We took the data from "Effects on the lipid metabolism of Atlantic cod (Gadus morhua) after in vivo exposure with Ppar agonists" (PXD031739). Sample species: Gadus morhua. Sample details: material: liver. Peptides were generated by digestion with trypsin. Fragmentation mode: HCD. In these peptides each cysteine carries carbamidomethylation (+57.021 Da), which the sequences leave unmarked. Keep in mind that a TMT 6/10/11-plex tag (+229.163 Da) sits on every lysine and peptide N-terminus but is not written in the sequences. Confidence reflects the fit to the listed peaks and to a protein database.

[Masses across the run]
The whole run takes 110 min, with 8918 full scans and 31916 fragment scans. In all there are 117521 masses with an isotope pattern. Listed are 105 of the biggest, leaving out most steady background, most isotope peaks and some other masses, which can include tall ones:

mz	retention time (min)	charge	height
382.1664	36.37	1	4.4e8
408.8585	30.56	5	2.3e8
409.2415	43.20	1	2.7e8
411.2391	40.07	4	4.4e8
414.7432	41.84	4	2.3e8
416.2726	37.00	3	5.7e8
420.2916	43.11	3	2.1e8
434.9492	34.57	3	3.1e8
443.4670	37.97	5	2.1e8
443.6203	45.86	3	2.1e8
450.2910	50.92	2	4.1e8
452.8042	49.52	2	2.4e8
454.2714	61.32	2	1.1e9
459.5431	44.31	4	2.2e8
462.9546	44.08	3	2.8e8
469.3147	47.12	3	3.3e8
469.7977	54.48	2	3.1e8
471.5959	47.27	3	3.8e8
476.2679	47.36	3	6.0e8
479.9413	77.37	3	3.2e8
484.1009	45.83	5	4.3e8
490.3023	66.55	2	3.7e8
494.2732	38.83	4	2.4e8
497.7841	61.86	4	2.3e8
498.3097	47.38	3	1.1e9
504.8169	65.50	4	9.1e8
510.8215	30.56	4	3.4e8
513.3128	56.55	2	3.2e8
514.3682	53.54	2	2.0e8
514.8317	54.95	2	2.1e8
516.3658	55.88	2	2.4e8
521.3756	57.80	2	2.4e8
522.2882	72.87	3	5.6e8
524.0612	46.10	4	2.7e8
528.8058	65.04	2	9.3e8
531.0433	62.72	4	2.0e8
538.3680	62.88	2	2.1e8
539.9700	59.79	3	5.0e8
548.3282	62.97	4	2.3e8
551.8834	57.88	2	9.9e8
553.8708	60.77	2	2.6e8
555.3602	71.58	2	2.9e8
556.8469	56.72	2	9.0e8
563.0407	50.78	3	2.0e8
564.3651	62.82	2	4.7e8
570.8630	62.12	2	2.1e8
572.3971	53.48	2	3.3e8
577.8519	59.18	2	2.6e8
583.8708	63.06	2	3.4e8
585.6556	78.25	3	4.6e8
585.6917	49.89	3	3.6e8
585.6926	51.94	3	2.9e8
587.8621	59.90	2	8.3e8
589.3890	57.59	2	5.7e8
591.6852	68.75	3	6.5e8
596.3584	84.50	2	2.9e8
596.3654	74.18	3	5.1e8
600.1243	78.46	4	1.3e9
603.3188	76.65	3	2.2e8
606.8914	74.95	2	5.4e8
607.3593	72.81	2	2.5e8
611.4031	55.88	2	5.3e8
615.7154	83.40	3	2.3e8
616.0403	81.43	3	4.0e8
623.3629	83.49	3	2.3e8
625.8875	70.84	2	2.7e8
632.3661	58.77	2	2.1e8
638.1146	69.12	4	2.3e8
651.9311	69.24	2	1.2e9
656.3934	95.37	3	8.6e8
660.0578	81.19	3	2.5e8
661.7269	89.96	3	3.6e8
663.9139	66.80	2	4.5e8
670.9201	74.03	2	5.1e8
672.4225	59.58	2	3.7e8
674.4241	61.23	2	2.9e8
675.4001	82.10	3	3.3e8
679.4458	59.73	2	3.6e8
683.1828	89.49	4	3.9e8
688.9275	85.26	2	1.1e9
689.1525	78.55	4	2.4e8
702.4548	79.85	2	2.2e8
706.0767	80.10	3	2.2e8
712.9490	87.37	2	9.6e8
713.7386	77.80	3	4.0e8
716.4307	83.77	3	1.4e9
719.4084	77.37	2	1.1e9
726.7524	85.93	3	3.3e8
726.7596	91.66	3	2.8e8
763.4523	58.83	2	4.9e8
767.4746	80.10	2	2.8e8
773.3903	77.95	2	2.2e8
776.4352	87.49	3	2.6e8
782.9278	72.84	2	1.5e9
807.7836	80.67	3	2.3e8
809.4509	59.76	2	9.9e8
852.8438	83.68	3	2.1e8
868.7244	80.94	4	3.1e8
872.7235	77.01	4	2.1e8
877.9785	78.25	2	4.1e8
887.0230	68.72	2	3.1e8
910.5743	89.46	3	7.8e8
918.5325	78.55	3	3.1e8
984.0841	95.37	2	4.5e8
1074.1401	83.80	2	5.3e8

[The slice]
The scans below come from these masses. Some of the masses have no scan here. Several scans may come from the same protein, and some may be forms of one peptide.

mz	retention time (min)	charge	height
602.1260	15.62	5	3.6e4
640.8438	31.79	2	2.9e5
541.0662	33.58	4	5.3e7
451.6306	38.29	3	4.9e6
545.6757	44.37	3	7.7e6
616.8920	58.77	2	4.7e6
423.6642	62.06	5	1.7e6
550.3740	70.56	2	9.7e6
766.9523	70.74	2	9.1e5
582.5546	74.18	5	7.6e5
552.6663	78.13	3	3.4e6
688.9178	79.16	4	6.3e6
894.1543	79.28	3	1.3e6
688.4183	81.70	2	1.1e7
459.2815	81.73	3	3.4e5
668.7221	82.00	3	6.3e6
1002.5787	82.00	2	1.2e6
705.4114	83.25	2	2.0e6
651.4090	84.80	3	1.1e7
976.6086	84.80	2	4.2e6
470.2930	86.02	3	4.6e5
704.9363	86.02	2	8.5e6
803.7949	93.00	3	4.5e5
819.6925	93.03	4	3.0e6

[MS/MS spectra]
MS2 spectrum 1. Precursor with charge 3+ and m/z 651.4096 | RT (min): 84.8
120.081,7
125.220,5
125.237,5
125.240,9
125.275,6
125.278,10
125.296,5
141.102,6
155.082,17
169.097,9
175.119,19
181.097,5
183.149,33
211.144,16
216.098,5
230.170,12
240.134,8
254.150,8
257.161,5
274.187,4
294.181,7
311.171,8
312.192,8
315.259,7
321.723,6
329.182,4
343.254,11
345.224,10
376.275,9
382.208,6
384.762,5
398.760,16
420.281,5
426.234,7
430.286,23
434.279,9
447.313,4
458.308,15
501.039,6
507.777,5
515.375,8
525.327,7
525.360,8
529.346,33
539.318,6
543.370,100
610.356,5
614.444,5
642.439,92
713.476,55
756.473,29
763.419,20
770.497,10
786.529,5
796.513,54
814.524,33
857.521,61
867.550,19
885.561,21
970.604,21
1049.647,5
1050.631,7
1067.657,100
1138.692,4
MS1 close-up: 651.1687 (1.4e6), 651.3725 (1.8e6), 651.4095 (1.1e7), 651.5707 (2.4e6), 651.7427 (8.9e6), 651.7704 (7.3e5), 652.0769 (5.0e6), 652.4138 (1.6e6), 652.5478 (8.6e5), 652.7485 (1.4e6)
Call: ISLVATAPLTNLALAVR (confidence 95%)
Protein: Si:dkey-4e7.3 (si:dkey-4e7.3, A0A8C4ZH03)
Peak annotations:
141.102: int AP-CO
169.097: int AP
175.119: y(1)
183.149: int PL-CO
211.144: int PL
216.098: int TN
230.170: cleaved tag
257.161: y(2)-NH3
274.187: y(2)
294.181: int PLT-H2O
311.171: int LTN-H2O
312.192: int PLT
315.259: a(1)
329.182: int LTN
343.254: b(1)
345.224: y(3)
426.234: int PLTN
430.286: b(2)
458.308: y(4)
515.375: a(3)
525.327: y(10)-H2O(2+)
525.360: b(3)-H2O
529.346: y(5)
539.318: int PLTNL
543.370: b(3)
610.356: int PLTNLA
614.444: a(4)
642.439: b(4)
713.476: b(5)
756.473: y(7)
786.529: a(6)
796.513: b(6)-H2O
814.524: b(6)
857.521: y(8)
867.550: b(7)-H2O
885.561: b(7)
970.604: y(9)
1049.647: y(10)-H2O
1050.631: y(10)-NH3
1067.657: y(10)
1138.692: y(11)

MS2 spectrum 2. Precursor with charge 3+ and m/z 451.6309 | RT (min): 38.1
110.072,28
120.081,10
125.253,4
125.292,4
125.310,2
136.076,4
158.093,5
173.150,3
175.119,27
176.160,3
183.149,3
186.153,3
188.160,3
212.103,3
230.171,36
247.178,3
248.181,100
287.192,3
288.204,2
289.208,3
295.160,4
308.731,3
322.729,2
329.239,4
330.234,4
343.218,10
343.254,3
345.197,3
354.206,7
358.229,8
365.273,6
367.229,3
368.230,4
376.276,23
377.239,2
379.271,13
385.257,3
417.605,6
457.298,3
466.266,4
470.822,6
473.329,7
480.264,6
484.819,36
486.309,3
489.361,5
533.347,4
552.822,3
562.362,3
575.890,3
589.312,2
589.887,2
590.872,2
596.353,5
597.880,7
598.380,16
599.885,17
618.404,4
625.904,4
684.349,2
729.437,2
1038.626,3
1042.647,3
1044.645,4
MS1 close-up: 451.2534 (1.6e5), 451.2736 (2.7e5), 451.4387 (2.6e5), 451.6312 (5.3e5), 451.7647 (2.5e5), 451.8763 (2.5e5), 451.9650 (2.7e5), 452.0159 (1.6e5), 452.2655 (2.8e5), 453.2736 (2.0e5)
Call: GKIPNPIR (confidence 85%); GKLPNPLR (confidence 10%)
I/L variants: identical fragment masses.
Protein: Platelet-activating factor acetylhydrolase IB subunit alpha1 (pafah1b3, A0A8C5CHW2)
Peak annotations (best match):
158.093: y(1)-NH3
175.119: y(1)
230.171: cleaved tag
287.192: b(1)
288.204: y(2)
322.729: b(2)(2+)
368.230: y(3)-NH3
379.271: b(3)(2+)
385.257: y(3)
484.819: b(5)(2+)
533.347: b(6)(2+)
589.887: b(7)(2+)
596.353: y(5)

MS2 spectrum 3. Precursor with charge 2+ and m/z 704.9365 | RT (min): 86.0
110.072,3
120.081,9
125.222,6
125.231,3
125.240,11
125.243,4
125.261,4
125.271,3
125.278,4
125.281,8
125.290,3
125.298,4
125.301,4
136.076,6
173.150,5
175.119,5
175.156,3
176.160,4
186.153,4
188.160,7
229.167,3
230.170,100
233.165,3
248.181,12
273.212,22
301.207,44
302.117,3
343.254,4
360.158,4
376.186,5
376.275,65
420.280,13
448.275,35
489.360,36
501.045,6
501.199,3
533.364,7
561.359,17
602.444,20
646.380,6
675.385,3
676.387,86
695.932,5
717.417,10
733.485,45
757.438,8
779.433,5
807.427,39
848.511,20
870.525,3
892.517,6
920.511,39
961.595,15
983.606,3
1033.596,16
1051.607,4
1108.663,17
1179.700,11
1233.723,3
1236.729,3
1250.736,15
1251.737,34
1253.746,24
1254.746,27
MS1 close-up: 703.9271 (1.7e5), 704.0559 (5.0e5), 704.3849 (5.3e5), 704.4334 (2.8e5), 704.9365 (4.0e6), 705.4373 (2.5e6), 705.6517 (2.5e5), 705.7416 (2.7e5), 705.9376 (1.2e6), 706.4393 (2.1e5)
Call: AFLDMLLK (confidence 99%)
Protein: aromatase (CYP4V2, A0A8C5FT33)
Peak annotations:
120.081: immonium F
230.170: cleaved tag
273.212: a(1)
301.207: b(1)
360.158: int LDM
376.186: int FLD
376.275: y(1)
420.280: a(2)
448.275: b(2)
489.360: y(2)
533.364: a(3)
561.359: b(3)
602.444: y(3)
676.387: b(4)
695.932: prec-H2O(2+)
733.485: y(4)
779.433: a(5)
807.427: b(5)
848.511: y(5)
892.517: a(6)
920.511: b(6)
961.595: y(6)
1033.596: b(7)
1108.663: y(7)

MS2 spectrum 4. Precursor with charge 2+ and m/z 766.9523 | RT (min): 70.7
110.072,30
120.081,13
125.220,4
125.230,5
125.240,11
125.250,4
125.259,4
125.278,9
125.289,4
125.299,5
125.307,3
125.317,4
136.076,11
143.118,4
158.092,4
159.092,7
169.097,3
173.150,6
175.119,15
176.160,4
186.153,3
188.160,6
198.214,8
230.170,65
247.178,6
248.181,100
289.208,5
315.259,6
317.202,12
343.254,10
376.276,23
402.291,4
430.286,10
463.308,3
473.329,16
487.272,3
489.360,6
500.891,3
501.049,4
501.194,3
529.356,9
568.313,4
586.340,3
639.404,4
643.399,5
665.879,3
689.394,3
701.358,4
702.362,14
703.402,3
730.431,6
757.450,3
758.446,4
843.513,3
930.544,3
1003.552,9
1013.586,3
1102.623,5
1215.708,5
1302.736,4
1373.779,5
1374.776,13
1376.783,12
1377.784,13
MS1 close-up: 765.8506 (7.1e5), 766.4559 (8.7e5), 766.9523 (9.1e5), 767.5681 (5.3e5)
Call: SLVNSLSTLAAAR selected as M+1 (confidence 99%)
Protein: DENN domain-containing protein 4C (dennd4c, A0A8C5A4J9)
Peak annotations:
158.092: y(1)-NH3
175.119: y(1)
230.170: cleaved tag
289.208: a(1)
317.202: b(1)
402.291: a(2)
430.286: b(2)
529.356: b(3)
643.399: b(4)
689.394: y(7)
730.431: b(5)
757.450: prec-H2O(2+)
843.513: b(6)
930.544: b(7)
1003.552: y(10)
1013.586: b(8)-H2O
1102.623: y(11)
1215.708: b(10)

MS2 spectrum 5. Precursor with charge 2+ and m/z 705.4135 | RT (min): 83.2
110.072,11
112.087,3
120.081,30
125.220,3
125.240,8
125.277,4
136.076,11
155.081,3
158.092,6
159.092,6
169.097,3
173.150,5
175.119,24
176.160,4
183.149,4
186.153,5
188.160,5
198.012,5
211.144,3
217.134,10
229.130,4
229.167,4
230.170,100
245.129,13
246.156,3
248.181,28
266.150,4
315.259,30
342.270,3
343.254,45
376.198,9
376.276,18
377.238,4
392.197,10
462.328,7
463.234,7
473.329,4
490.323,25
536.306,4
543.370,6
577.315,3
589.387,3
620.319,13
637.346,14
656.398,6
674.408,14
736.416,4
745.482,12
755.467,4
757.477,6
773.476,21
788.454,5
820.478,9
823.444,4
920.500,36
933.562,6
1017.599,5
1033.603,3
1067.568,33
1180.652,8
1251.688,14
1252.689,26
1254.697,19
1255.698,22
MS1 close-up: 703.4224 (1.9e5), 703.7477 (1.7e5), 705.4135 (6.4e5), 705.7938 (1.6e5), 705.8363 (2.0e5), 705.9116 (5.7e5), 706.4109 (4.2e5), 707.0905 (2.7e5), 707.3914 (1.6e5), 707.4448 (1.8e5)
Call: IFPSVPFFAR (confidence 99%)
Protein: a variant or close relative of aromatase (CYP4V2, A0A8C5FT33)
Peak annotations:
112.087: immonium R-NH3
120.081: immonium F
158.092: y(1)-NH3
175.119: y(1)
217.134: int FP-CO
229.130: y(2)-NH3
230.170: cleaved tag
245.129: int FP
246.156: y(2)
315.259: a(1)
343.254: b(1)
376.198: y(3)-NH3
392.197: int PFF
462.328: a(2)
463.234: int PFFA
490.323: b(2)
620.319: y(5)-NH3
637.346: y(5)
656.398: b(4)-H2O
674.408: b(4)
736.416: y(6)
745.482: a(5)
755.467: b(5)-H2O
773.476: b(5)
823.444: y(7)
920.500: y(8)
1017.599: b(7)
1067.568: y(9)

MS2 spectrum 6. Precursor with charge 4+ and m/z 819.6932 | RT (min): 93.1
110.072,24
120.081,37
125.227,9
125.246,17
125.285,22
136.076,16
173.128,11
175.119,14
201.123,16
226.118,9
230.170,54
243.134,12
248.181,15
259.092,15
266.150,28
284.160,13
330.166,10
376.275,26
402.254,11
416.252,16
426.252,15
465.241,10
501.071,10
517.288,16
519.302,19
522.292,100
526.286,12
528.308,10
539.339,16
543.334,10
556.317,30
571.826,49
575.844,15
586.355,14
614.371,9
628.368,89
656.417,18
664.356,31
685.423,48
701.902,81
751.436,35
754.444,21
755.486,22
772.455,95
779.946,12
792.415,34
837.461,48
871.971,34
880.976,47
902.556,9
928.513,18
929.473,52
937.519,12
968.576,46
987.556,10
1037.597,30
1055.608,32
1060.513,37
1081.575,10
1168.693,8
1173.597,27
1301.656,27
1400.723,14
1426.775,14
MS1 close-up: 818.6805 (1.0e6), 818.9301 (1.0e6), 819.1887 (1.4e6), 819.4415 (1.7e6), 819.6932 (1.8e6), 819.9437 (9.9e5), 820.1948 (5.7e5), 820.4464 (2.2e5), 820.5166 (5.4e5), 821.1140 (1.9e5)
Call: DKEPDVLFVGDSLVQLMHQFGVWR selected as M+2 (confidence 99%)
Protein: Platelet-activating factor acetylhydrolase IB subunit alpha1 (pafah1b3, A0A8C5CHW2)
Peak annotations:
110.072: immonium H
120.081: immonium F
173.128: int SL-CO
175.119: y(1)
201.123: int SL
230.170: cleaved tag
416.252: b(3)(2+)
465.241: y(7)(2+)
517.288: y(4)
522.292: b(5)(2+)
571.826: b(6)(2+)
628.368: b(7)(2+)
664.356: y(5)
685.423: b(2)-NH3
701.902: b(8)(2+)
751.436: b(9)(2+)
779.946: b(10)(2+)
792.415: y(6)
837.461: b(11)(2+)
871.971: b(12)-H2O(2+)
880.976: b(12)(2+)
928.513: b(13)-H2O(2+)
929.473: y(7)
937.519: b(13)(2+)
1060.513: y(8)
1173.597: y(9)
1301.656: y(10)
1400.723: y(11)

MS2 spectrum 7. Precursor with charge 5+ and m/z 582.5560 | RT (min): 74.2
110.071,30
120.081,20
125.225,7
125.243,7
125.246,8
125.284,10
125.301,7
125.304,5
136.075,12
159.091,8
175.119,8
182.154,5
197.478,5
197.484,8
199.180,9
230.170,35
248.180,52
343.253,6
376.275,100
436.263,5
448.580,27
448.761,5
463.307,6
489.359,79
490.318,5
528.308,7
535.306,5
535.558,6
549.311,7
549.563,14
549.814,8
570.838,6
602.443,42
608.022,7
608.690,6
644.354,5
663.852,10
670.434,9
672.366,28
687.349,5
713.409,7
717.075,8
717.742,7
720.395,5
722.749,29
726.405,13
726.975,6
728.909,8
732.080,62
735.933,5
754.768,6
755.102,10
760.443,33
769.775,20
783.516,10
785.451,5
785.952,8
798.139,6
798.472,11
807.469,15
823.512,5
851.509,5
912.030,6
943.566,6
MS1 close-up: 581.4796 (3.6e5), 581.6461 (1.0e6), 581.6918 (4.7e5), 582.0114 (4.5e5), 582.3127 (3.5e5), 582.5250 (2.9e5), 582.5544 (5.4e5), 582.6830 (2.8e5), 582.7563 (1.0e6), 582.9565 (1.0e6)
Call: REELRPFADLILRPSNGILIK (confidence 90%)
Protein: aromatase (CYP4V2, A0A8C5FT33)
Peak annotations:
120.081: immonium F
230.170: cleaved tag
376.275: y(1)
448.580: b(9)(3+)
448.761: b(5)-NH3(2+)
489.359: y(2)
602.443: y(3)
644.354: b(3)
663.852: b(9)-NH3(2+)
670.434: y(10)(2+)
672.366: b(9)(2+)
720.395: b(10)-NH3(2+)
726.975: y(11)(2+)
728.909: b(10)(2+)
732.080: b(17)(3+)
769.775: b(18)(3+)
783.516: y(12)(2+)
785.451: b(11)(2+)
785.952: b(11)(2+) isotope
807.469: b(19)(3+)

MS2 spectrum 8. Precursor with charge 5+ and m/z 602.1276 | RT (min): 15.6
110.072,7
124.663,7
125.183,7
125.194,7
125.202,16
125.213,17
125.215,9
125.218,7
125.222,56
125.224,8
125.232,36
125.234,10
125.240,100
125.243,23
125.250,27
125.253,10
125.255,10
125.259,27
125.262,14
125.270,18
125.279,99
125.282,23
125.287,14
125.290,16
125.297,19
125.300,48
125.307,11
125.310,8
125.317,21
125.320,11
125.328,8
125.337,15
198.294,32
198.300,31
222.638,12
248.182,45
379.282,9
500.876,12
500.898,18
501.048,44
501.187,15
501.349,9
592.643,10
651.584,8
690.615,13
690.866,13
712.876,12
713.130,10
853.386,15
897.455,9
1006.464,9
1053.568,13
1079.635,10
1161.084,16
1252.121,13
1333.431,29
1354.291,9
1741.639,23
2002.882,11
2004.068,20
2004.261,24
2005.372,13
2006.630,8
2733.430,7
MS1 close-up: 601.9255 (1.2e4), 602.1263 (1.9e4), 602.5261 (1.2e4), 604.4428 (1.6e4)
Call: unknown

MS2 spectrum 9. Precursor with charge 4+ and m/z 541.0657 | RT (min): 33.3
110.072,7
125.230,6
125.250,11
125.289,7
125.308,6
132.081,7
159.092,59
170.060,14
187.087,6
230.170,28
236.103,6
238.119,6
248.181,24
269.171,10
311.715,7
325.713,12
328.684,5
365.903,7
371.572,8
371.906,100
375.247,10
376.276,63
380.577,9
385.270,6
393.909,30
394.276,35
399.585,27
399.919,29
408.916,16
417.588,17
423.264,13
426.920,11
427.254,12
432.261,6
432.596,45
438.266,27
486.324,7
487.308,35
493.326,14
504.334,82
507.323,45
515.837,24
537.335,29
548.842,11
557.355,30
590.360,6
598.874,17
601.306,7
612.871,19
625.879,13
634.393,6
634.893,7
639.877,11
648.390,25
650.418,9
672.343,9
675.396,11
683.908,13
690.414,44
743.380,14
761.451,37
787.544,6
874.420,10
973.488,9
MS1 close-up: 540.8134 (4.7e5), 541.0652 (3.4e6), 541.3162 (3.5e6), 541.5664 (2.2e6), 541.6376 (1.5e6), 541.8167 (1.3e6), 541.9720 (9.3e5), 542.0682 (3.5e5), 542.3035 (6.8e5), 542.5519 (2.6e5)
Call: none found

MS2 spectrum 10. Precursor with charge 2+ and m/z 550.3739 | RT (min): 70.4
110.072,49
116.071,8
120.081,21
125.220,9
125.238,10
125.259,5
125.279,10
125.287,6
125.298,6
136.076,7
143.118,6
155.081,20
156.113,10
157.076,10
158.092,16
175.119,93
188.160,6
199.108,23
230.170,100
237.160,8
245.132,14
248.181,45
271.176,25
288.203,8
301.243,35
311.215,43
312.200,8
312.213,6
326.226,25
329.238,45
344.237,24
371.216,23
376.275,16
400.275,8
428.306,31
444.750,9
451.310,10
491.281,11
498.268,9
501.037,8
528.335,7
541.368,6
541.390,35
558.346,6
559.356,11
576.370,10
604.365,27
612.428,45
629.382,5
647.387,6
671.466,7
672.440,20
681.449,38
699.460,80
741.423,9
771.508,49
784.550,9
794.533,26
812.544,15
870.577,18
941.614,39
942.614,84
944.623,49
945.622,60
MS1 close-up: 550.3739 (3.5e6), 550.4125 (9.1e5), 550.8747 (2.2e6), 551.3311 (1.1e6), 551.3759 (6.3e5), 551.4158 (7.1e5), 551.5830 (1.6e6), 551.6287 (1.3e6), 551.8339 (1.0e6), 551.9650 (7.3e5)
Call: VVLASILR (confidence 99%)
Protein: aromatase (CYP4V2, A0A8C5FT33)
Peak annotations:
158.092: y(1)-NH3
175.119: y(1)
230.170: cleaved tag
271.176: y(2)-NH3
288.203: y(2)
301.243: a(1)
329.238: b(1)
428.306: b(2)
541.368: prec-H2O(2+)
541.390: b(3)
559.356: y(5)
612.428: b(4)
671.466: a(5)
672.440: y(6)
681.449: b(5)-H2O
699.460: b(5)
771.508: y(7)
784.550: a(6)
794.533: b(6)-H2O
812.544: b(6)

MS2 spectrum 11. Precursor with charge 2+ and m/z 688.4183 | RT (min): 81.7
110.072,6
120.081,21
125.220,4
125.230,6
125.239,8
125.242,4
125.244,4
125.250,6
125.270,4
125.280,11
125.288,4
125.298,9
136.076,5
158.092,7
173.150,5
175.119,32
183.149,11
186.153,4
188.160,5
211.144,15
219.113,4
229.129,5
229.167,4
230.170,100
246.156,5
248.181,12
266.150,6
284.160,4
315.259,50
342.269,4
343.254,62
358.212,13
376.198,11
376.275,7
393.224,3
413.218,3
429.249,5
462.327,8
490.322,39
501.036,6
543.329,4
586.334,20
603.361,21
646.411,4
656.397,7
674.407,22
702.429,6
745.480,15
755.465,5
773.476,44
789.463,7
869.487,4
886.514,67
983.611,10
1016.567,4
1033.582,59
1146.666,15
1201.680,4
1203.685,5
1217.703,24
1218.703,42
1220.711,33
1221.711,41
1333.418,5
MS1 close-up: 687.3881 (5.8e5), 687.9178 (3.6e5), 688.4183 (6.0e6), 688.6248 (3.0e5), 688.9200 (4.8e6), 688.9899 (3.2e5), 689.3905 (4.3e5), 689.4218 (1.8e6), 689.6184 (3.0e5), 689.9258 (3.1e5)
Call: IFPSVPLFAR (confidence 99%)
Protein: aromatase (CYP4V2, A0A8C5FT33)
Peak annotations:
120.081: immonium F
158.092: y(1)-NH3
175.119: y(1)
183.149: int PL-CO
211.144: int PL
219.113: int FA
229.129: y(2)-NH3
230.170: cleaved tag
246.156: y(2)
266.150: int PSV-H2O
284.160: int PSV
315.259: a(1)
343.254: b(1)
358.212: int PLF
376.198: y(3)-NH3
393.224: y(3)
429.249: int PLFA
462.327: a(2)
490.322: b(2)
586.334: y(5)-NH3
603.361: y(5)
646.411: a(4)
656.397: b(4)-H2O
674.407: b(4)
702.429: y(6)
745.480: a(5)
755.465: b(5)-H2O
773.476: b(5)
789.463: y(7)
869.487: y(8)-NH3
886.514: y(8)
983.611: b(7)
1033.582: y(9)

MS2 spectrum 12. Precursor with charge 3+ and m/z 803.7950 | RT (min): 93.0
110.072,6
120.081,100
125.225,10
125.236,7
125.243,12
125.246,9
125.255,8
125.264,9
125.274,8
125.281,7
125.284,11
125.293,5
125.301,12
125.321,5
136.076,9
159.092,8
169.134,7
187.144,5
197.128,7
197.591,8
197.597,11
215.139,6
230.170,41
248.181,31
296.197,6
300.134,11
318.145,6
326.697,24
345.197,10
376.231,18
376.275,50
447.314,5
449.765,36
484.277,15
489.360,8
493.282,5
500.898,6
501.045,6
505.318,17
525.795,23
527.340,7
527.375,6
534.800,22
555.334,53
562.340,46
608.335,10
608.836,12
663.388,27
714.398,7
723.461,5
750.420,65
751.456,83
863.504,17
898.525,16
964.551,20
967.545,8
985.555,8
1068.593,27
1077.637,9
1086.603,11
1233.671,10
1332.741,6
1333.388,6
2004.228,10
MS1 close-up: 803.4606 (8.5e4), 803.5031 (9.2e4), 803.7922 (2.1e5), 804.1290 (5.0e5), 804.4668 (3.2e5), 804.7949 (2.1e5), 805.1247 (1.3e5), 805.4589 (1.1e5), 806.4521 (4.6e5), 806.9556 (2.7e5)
Call: DPLPVFSTFVLTISTGEK (confidence 99%)
Protein: DENN domain-containing protein 4C (dennd4c, A0A8C5A4J9)
Peak annotations:
120.081: immonium F
169.134: int PV-CO
187.144: int LT-CO
197.128: int PV
215.139: int LT
230.170: cleaved tag
345.197: b(1)
376.275: y(1)
505.318: y(2)
527.340: a(3)
555.334: b(3)
562.340: y(3)
663.388: y(4)
723.461: a(5)
750.420: y(5)
751.456: b(5)
863.504: y(6)
898.525: b(6)
964.551: y(7)
967.545: b(7)-H2O
985.555: b(7)
1068.593: b(8)-H2O
1077.637: y(8)
1086.603: b(8)
1233.671: b(9)
1332.741: b(10)

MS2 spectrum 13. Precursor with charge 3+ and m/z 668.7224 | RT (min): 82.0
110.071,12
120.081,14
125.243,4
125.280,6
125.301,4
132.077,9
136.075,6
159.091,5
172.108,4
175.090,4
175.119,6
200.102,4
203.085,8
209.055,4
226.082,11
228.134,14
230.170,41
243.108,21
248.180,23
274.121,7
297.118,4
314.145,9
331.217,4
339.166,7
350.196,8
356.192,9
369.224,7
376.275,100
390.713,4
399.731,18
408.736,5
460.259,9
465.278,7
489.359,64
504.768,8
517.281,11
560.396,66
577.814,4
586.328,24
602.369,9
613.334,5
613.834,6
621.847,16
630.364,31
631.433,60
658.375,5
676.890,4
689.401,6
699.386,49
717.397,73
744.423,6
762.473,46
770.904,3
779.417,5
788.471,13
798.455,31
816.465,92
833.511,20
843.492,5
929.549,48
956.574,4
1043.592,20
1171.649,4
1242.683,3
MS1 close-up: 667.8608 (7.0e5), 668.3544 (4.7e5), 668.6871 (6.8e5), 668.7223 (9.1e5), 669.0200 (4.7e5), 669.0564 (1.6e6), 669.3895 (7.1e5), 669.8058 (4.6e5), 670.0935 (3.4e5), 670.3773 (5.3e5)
Call: TEGLSVLNQAMAAIK (confidence 99%)
Protein: Eukaryotic translation initiation factor 2 subunit 1 (EIF2S1, A0A8C4YZ06)
Peak annotations:
172.108: int QA-CO
175.090: int AM-CO
200.102: int QA
203.085: int AM
228.134: int LN
230.170: cleaved tag
243.108: int NQ
274.121: int AMA
314.145: int NQA
331.217: b(1)
356.192: int LNQ
376.275: y(1)
460.259: b(2)
489.359: y(2)
517.281: b(3)
560.396: y(3)
602.369: a(4)
630.364: b(4)
631.433: y(4)
689.401: a(5)
699.386: b(5)-H2O
717.397: b(5)
762.473: y(5)
788.471: a(6)
798.455: b(6)-H2O
816.465: b(6)
833.511: y(6)
929.549: b(7)
1043.592: b(8)
1171.649: b(9)
1242.683: b(10)

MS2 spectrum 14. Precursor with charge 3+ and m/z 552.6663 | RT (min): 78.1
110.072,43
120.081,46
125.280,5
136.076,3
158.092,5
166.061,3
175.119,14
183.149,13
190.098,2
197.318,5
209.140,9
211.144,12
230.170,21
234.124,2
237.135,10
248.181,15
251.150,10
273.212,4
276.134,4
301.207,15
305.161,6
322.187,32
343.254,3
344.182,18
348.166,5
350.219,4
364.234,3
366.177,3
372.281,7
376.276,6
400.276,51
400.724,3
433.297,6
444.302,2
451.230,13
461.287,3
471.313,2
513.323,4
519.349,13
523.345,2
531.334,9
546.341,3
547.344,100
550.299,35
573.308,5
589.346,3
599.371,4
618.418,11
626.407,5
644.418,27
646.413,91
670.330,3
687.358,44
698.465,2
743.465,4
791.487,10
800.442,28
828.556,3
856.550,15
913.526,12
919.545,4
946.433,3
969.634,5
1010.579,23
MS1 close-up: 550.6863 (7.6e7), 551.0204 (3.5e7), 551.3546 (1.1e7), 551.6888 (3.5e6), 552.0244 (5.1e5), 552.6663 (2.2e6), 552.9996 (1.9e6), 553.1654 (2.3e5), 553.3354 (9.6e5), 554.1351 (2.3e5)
Call: AVFVPLLHVEFR (confidence 99%)
Protein: DENN domain-containing protein 4C (dennd4c, A0A8C5A4J9)
Peak annotations:
110.072: immonium H
120.081: immonium F
158.092: y(1)-NH3
175.119: y(1)
183.149: int PL-CO
209.140: int HV-CO
211.144: int PL
230.170: cleaved tag
237.135: int HV
251.150: int LH
273.212: a(1)
301.207: b(1)
305.161: y(2)-NH3
322.187: y(2)
344.182: y(5)(2+)
348.166: int HVE-H2O
350.219: int LHV
364.234: int LLH
366.177: int HVE
372.281: a(2)
400.276: b(2)
400.724: y(6)(2+)
451.230: y(3)
461.287: int PLLH
519.349: a(3)
547.344: b(3)
550.299: y(4)
618.418: a(4)
646.413: b(4)
670.330: y(5)-NH3
687.358: y(5)
743.465: b(5)
800.442: y(6)
828.556: a(6)
856.550: b(6)
913.526: y(7)
969.634: b(7)
1010.579: y(8)

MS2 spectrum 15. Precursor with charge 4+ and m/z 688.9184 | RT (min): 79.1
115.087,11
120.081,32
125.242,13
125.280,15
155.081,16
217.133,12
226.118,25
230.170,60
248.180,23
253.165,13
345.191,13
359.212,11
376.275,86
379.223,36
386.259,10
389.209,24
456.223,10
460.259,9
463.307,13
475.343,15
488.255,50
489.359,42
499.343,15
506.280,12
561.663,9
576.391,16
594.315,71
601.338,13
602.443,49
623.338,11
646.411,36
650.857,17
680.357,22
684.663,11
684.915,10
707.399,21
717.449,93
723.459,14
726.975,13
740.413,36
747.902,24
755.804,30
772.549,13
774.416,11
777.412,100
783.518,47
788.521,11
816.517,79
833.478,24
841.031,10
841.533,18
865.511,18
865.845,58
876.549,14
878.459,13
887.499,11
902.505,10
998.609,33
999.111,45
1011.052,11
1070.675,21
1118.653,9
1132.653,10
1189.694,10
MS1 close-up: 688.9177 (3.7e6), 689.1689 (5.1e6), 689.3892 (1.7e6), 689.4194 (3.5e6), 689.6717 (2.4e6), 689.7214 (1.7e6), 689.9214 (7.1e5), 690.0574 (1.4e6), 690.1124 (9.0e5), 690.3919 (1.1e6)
Relative to scan 7, the neutral mass is about 156.10 Da lighter. Recurring here: scan 7's y(1), y(2), y(3), y(11)(2+) and y(12)(2+). Moved by the same mass, divided by the ion's charge: scan 7's b(3) to 488.255 (b(2) here), b(9)(2+) to 594.315 (b(8)(2+) here), b(10)(2+) to 650.857 (b(9)(2+) here), b(11)(2+) to 707.399 (b(10)(2+) here).
Call: EELRPFADLILRPSNGILIK (confidence 99%)
Protein: aromatase (CYP4V2, A0A8C5FT33)
Peak annotations:
120.081: immonium F
230.170: cleaved tag
359.212: b(1)
376.275: y(1)
379.223: b(4)(2+)
460.259: a(2)
488.255: b(2)
489.359: y(2)
561.663: b(12)(3+)
594.315: b(8)(2+)
601.338: b(3)
602.443: y(3)
650.857: b(9)(2+)
684.663: prec-NH3(4+)
684.915: prec-NH3(4+) isotope
707.399: b(10)(2+)
726.975: y(11)(2+)
740.413: b(4)-NH3
755.804: y(18)(3+)
772.549: y(5)
783.518: y(12)(2+)
833.478: b(12)-NH3(2+)
841.031: y(13)(2+)
841.533: y(13)(2+) isotope
876.549: y(14)(2+)
998.609: y(16)(2+)
999.111: y(16)(2+) isotope
1011.052: b(16)-NH3(2+)
1070.675: y(8)
1132.653: b(18)(2+)
Likely interfering peptide: GVLFAVPGAFTPGCSK (3+), giving b(2) 386.259, y(2) 463.307, b(3) 499.343, y(3) 623.338, b(4) 646.411, y(4) 680.357, b(5) 717.449, y(5) 777.412, b(6) 816.517, y(6) 878.459

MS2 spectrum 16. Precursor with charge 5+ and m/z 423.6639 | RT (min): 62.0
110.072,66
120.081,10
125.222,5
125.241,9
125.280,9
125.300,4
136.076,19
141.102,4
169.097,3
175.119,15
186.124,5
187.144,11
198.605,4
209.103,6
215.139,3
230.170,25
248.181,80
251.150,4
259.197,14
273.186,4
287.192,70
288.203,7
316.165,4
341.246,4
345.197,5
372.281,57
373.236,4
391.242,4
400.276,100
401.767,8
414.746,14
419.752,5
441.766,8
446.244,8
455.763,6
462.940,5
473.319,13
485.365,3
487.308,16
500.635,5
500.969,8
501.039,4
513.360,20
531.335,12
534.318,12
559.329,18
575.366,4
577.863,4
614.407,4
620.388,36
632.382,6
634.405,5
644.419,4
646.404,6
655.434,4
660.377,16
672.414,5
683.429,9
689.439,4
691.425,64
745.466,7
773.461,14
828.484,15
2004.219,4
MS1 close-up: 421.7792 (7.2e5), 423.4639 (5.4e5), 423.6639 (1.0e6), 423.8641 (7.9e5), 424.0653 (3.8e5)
Call: none found

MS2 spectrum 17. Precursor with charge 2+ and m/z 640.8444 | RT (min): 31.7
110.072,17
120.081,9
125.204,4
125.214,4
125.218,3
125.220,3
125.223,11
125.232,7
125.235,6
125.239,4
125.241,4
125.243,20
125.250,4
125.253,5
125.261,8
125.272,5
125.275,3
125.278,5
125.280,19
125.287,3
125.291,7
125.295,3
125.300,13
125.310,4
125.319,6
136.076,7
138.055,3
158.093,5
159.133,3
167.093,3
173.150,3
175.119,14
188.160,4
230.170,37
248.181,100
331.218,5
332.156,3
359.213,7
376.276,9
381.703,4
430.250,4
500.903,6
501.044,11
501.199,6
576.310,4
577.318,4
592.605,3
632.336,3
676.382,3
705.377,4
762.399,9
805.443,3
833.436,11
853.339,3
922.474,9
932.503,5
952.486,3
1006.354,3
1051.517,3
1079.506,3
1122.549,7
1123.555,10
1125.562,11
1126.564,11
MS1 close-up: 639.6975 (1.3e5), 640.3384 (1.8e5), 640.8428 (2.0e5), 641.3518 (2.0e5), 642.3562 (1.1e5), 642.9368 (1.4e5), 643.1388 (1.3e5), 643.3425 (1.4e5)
Call: EAFQGAVSSR (confidence 99%)
Protein: Nucleolin (A0A8C5FK28)
Peak annotations:
120.081: immonium F
158.093: y(1)-NH3
175.119: y(1)
230.170: cleaved tag
331.218: a(1)
332.156: y(3)-NH3
359.213: b(1)
430.250: b(2)
576.310: y(6)
577.318: b(3)
632.336: prec-NH3(2+)
705.377: b(4)
762.399: b(5)
805.443: a(6)
833.436: b(6)
922.474: y(9)
932.503: b(7)

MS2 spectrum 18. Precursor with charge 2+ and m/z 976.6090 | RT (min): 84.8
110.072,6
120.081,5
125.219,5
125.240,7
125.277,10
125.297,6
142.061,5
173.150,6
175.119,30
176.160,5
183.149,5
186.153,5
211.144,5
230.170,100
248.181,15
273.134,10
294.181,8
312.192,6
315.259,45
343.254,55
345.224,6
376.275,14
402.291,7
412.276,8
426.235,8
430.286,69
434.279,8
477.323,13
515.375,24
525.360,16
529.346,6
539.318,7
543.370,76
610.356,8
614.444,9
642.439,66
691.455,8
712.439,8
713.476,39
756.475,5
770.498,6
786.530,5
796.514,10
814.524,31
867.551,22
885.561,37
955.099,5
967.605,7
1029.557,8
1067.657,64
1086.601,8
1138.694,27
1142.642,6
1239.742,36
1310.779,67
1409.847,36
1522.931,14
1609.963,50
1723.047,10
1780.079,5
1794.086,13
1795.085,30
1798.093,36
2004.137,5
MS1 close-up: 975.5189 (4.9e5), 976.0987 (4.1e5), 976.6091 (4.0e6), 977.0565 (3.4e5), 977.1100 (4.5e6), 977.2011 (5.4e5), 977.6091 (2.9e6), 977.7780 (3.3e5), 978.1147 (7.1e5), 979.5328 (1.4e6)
Same neutral mass as scan 1, in a different charge state and at about the same time. Shared peaks include scan 1's b(6), b(7), y(1), y(3), y(5), y(7), y(10) and y(11).
Call: ISLVATAPLTNLALAVR (confidence 99%)
Protein: Si:dkey-4e7.3 (si:dkey-4e7.3, A0A8C4ZH03)
Peak annotations:
175.119: y(1)
183.149: int PL-CO
211.144: int PL
230.170: cleaved tag
294.181: int PLT-H2O
312.192: int PLT
315.259: a(1)
343.254: b(1)
345.224: y(3)
402.291: a(2)
412.276: b(2)-H2O
426.235: int PLTN
430.286: b(2)
515.375: a(3)
525.360: b(3)-H2O
529.346: y(5)
539.318: int PLTNL
543.370: b(3)
610.356: int PLTNLA
614.444: a(4)
642.439: b(4)
713.476: b(5)
756.475: y(7)
786.530: a(6)
796.514: b(6)-H2O
814.524: b(6)
867.551: b(7)-H2O
885.561: b(7)
967.605: prec-H2O(2+)
1067.657: y(10)
1138.694: y(11)
1239.742: y(12)
1310.779: b(11)
1409.847: y(14)
1522.931: y(15)
1609.963: y(16)

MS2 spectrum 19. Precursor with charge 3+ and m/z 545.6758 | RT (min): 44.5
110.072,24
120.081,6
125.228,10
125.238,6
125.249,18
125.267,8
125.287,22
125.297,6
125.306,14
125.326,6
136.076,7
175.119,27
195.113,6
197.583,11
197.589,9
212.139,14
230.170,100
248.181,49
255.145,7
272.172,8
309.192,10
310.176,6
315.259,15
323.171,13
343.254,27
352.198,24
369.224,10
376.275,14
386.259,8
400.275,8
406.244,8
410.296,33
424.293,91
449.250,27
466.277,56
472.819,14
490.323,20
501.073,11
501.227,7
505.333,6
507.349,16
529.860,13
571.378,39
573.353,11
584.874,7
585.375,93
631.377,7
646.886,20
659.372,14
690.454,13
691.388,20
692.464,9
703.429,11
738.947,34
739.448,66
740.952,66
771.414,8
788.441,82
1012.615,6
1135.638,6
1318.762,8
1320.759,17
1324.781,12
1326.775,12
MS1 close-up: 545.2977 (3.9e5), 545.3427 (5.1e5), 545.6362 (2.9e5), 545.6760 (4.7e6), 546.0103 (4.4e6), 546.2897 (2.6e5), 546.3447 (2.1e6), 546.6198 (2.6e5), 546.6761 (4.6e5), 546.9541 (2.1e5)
Call: LFKPPQPPPR (confidence 99%)
Protein: Eukaryotic translation initiation factor 3 subunit H (EIF3H, A0A8C5CMK0)
Peak annotations:
120.081: immonium F
175.119: y(1)
195.113: int PP
230.170: cleaved tag
255.145: y(2)-NH3
272.172: y(2)
315.259: a(1)
323.171: int PPQ
343.254: b(1)
352.198: y(3)-NH3
369.224: y(3)
424.293: b(3)(2+)
449.250: y(4)-NH3
466.277: y(4)
472.819: b(4)(2+)
490.323: b(2)
505.333: int FK
573.353: y(8)(2+)
585.375: b(6)(2+)
646.886: y(9)(2+)
691.388: y(6)
771.414: y(7)-NH3
788.441: y(7)

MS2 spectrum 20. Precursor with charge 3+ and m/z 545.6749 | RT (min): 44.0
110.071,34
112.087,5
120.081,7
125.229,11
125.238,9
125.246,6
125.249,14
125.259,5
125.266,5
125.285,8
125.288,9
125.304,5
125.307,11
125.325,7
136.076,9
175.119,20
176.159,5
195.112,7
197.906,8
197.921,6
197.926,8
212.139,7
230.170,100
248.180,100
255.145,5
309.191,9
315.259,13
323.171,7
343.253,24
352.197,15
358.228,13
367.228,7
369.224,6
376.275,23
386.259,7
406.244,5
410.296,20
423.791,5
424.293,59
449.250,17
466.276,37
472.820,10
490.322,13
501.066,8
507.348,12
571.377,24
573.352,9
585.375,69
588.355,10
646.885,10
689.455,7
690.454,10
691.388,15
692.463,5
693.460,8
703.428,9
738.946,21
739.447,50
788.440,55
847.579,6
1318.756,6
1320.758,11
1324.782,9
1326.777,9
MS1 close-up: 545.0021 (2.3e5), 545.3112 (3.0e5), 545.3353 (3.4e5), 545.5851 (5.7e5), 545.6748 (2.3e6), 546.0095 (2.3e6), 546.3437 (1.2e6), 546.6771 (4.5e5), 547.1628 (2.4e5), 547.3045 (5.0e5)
Same precursor as scan 19. Recurring here: that scan's b(6)(2+), y(1), y(3), y(4), y(6), y(7), y(8)(2+) and y(9)(2+).
Call: LFKPPQPPPR (confidence 99%)
Protein: Eukaryotic translation initiation factor 3 subunit H (EIF3H, A0A8C5CMK0)
Peak annotations:
112.087: immonium R-NH3
120.081: immonium F
175.119: y(1)
230.170: cleaved tag
255.145: y(2)-NH3
315.259: a(1)
323.171: int PPQ
343.253: b(1)
352.197: y(3)-NH3
369.224: y(3)
424.293: b(3)(2+)
449.250: y(4)-NH3
466.276: y(4)
472.820: b(4)(2+)
490.322: b(2)
573.352: y(8)(2+)
585.375: b(6)(2+)
646.885: y(9)(2+)
691.388: y(6)
788.440: y(7)
847.579: b(3)

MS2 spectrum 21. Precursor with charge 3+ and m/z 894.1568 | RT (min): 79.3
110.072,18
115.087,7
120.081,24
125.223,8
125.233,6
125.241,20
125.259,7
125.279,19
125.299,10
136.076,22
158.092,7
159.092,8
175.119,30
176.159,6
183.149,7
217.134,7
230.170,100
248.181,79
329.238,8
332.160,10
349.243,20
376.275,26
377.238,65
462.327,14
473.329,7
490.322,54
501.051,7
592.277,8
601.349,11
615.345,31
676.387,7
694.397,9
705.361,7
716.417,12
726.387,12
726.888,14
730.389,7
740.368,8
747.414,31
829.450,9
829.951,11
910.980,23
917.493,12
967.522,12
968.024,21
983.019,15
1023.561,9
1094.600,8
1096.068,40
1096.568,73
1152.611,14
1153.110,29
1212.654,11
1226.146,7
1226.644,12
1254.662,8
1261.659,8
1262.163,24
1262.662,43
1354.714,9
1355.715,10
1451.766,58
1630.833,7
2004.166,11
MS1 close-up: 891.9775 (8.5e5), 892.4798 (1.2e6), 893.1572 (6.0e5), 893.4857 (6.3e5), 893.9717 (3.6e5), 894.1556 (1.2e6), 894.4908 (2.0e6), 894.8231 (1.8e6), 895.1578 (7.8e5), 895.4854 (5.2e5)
Call: FLPENSVGRPPYAYIPFSAGLR (confidence 99%)
Protein: aromatase (CYP4V2, A0A8C5FT33)
Peak annotations:
120.081: immonium F
136.076: immonium Y
158.092: y(1)-NH3
175.119: y(1)
230.170: cleaved tag
332.160: int PYA
349.243: a(1)
377.238: b(1)
462.327: a(2)
490.322: b(2)
592.277: int PPYAY
615.345: b(9)(2+)
705.361: int PPYAYI
716.417: b(4)
726.387: y(13)(2+)
726.888: y(13)(2+) isotope
730.389: y(7)-NH3
747.414: y(7)
829.450: b(13)(2+)
829.951: b(13)(2+) isotope
910.980: b(14)(2+)
917.493: b(6)
967.522: b(15)(2+)
968.024: b(15)(2+) isotope
983.019: y(18)(2+)
1023.561: y(9)
1094.600: y(10)
1096.068: y(20)(2+)
1096.568: y(20)(2+) isotope
1152.611: y(21)(2+)
1153.110: y(21)(2+) isotope
1212.654: b(9)-NH3
1354.714: y(12)
1355.715: y(12) isotope
1451.766: y(13)

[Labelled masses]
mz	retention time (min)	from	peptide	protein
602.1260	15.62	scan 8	not assigned	-
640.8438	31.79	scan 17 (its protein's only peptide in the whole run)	EAFQGAVSSR	Nucleolin (A0A8C5FK28) (rests on one peptide)
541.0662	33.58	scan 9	not assigned	-
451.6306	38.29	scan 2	GKIPNPIR	pafah1b3
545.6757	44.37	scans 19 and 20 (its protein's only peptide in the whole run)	LFKPPQPPPR	EIF3H (rests on one peptide)
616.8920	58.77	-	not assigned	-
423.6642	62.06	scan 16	not assigned	-
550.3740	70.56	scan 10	VVLASILR	CYP4V2
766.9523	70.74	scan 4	SLVNSLSTLAAAR selected as M+1	dennd4c
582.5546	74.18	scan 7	REELRPFADLILRPSNGILIK	CYP4V2
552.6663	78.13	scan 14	AVFVPLLHVEFR	dennd4c
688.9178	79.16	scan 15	EELRPFADLILRPSNGILIK	CYP4V2
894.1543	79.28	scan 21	FLPENSVGRPPYAYIPFSAGLR	CYP4V2
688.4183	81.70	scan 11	IFPSVPLFAR	CYP4V2
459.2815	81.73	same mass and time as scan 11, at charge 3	IFPSVPLFAR	CYP4V2
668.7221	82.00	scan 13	TEGLSVLNQAMAAIK	EIF2S1
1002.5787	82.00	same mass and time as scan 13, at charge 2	TEGLSVLNQAMAAIK	EIF2S1
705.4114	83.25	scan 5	IFPSVPFFAR	a variant or close relative of CYP4V2
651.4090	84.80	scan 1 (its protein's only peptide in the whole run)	ISLVATAPLTNLALAVR	si:dkey-4e7.3 (rests on one peptide)
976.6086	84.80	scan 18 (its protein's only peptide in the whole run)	ISLVATAPLTNLALAVR	si:dkey-4e7.3 (rests on one peptide)
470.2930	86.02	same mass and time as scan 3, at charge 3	AFLDMLLK	CYP4V2
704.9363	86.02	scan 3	AFLDMLLK	CYP4V2
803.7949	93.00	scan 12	DPLPVFSTFVLTISTGEK	dennd4c
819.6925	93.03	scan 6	DKEPDVLFVGDSLVQLMHQFGVWR selected as M+2	pafah1b3

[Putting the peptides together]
- Scans 2 and 6: 2 peptides of Platelet-activating factor acetylhydrolase IB subunit alpha1 (pafah1b3, A0A8C5CHW2). These scans cover residues 37-60 and 143-150 of its 223 residues.
- Scans 3, 5, 7, 10, 11, 15 and 21: 7 peptides of aromatase (CYP4V2, A0A8C5FT33) or of its close relatives.
- Scans 4, 12 and 14: 3 peptides of DENN domain-containing protein 4C (dennd4c, A0A8C5A4J9). These scans cover residues 247-264, 513-525 and 1567-1578 of its 1962 residues.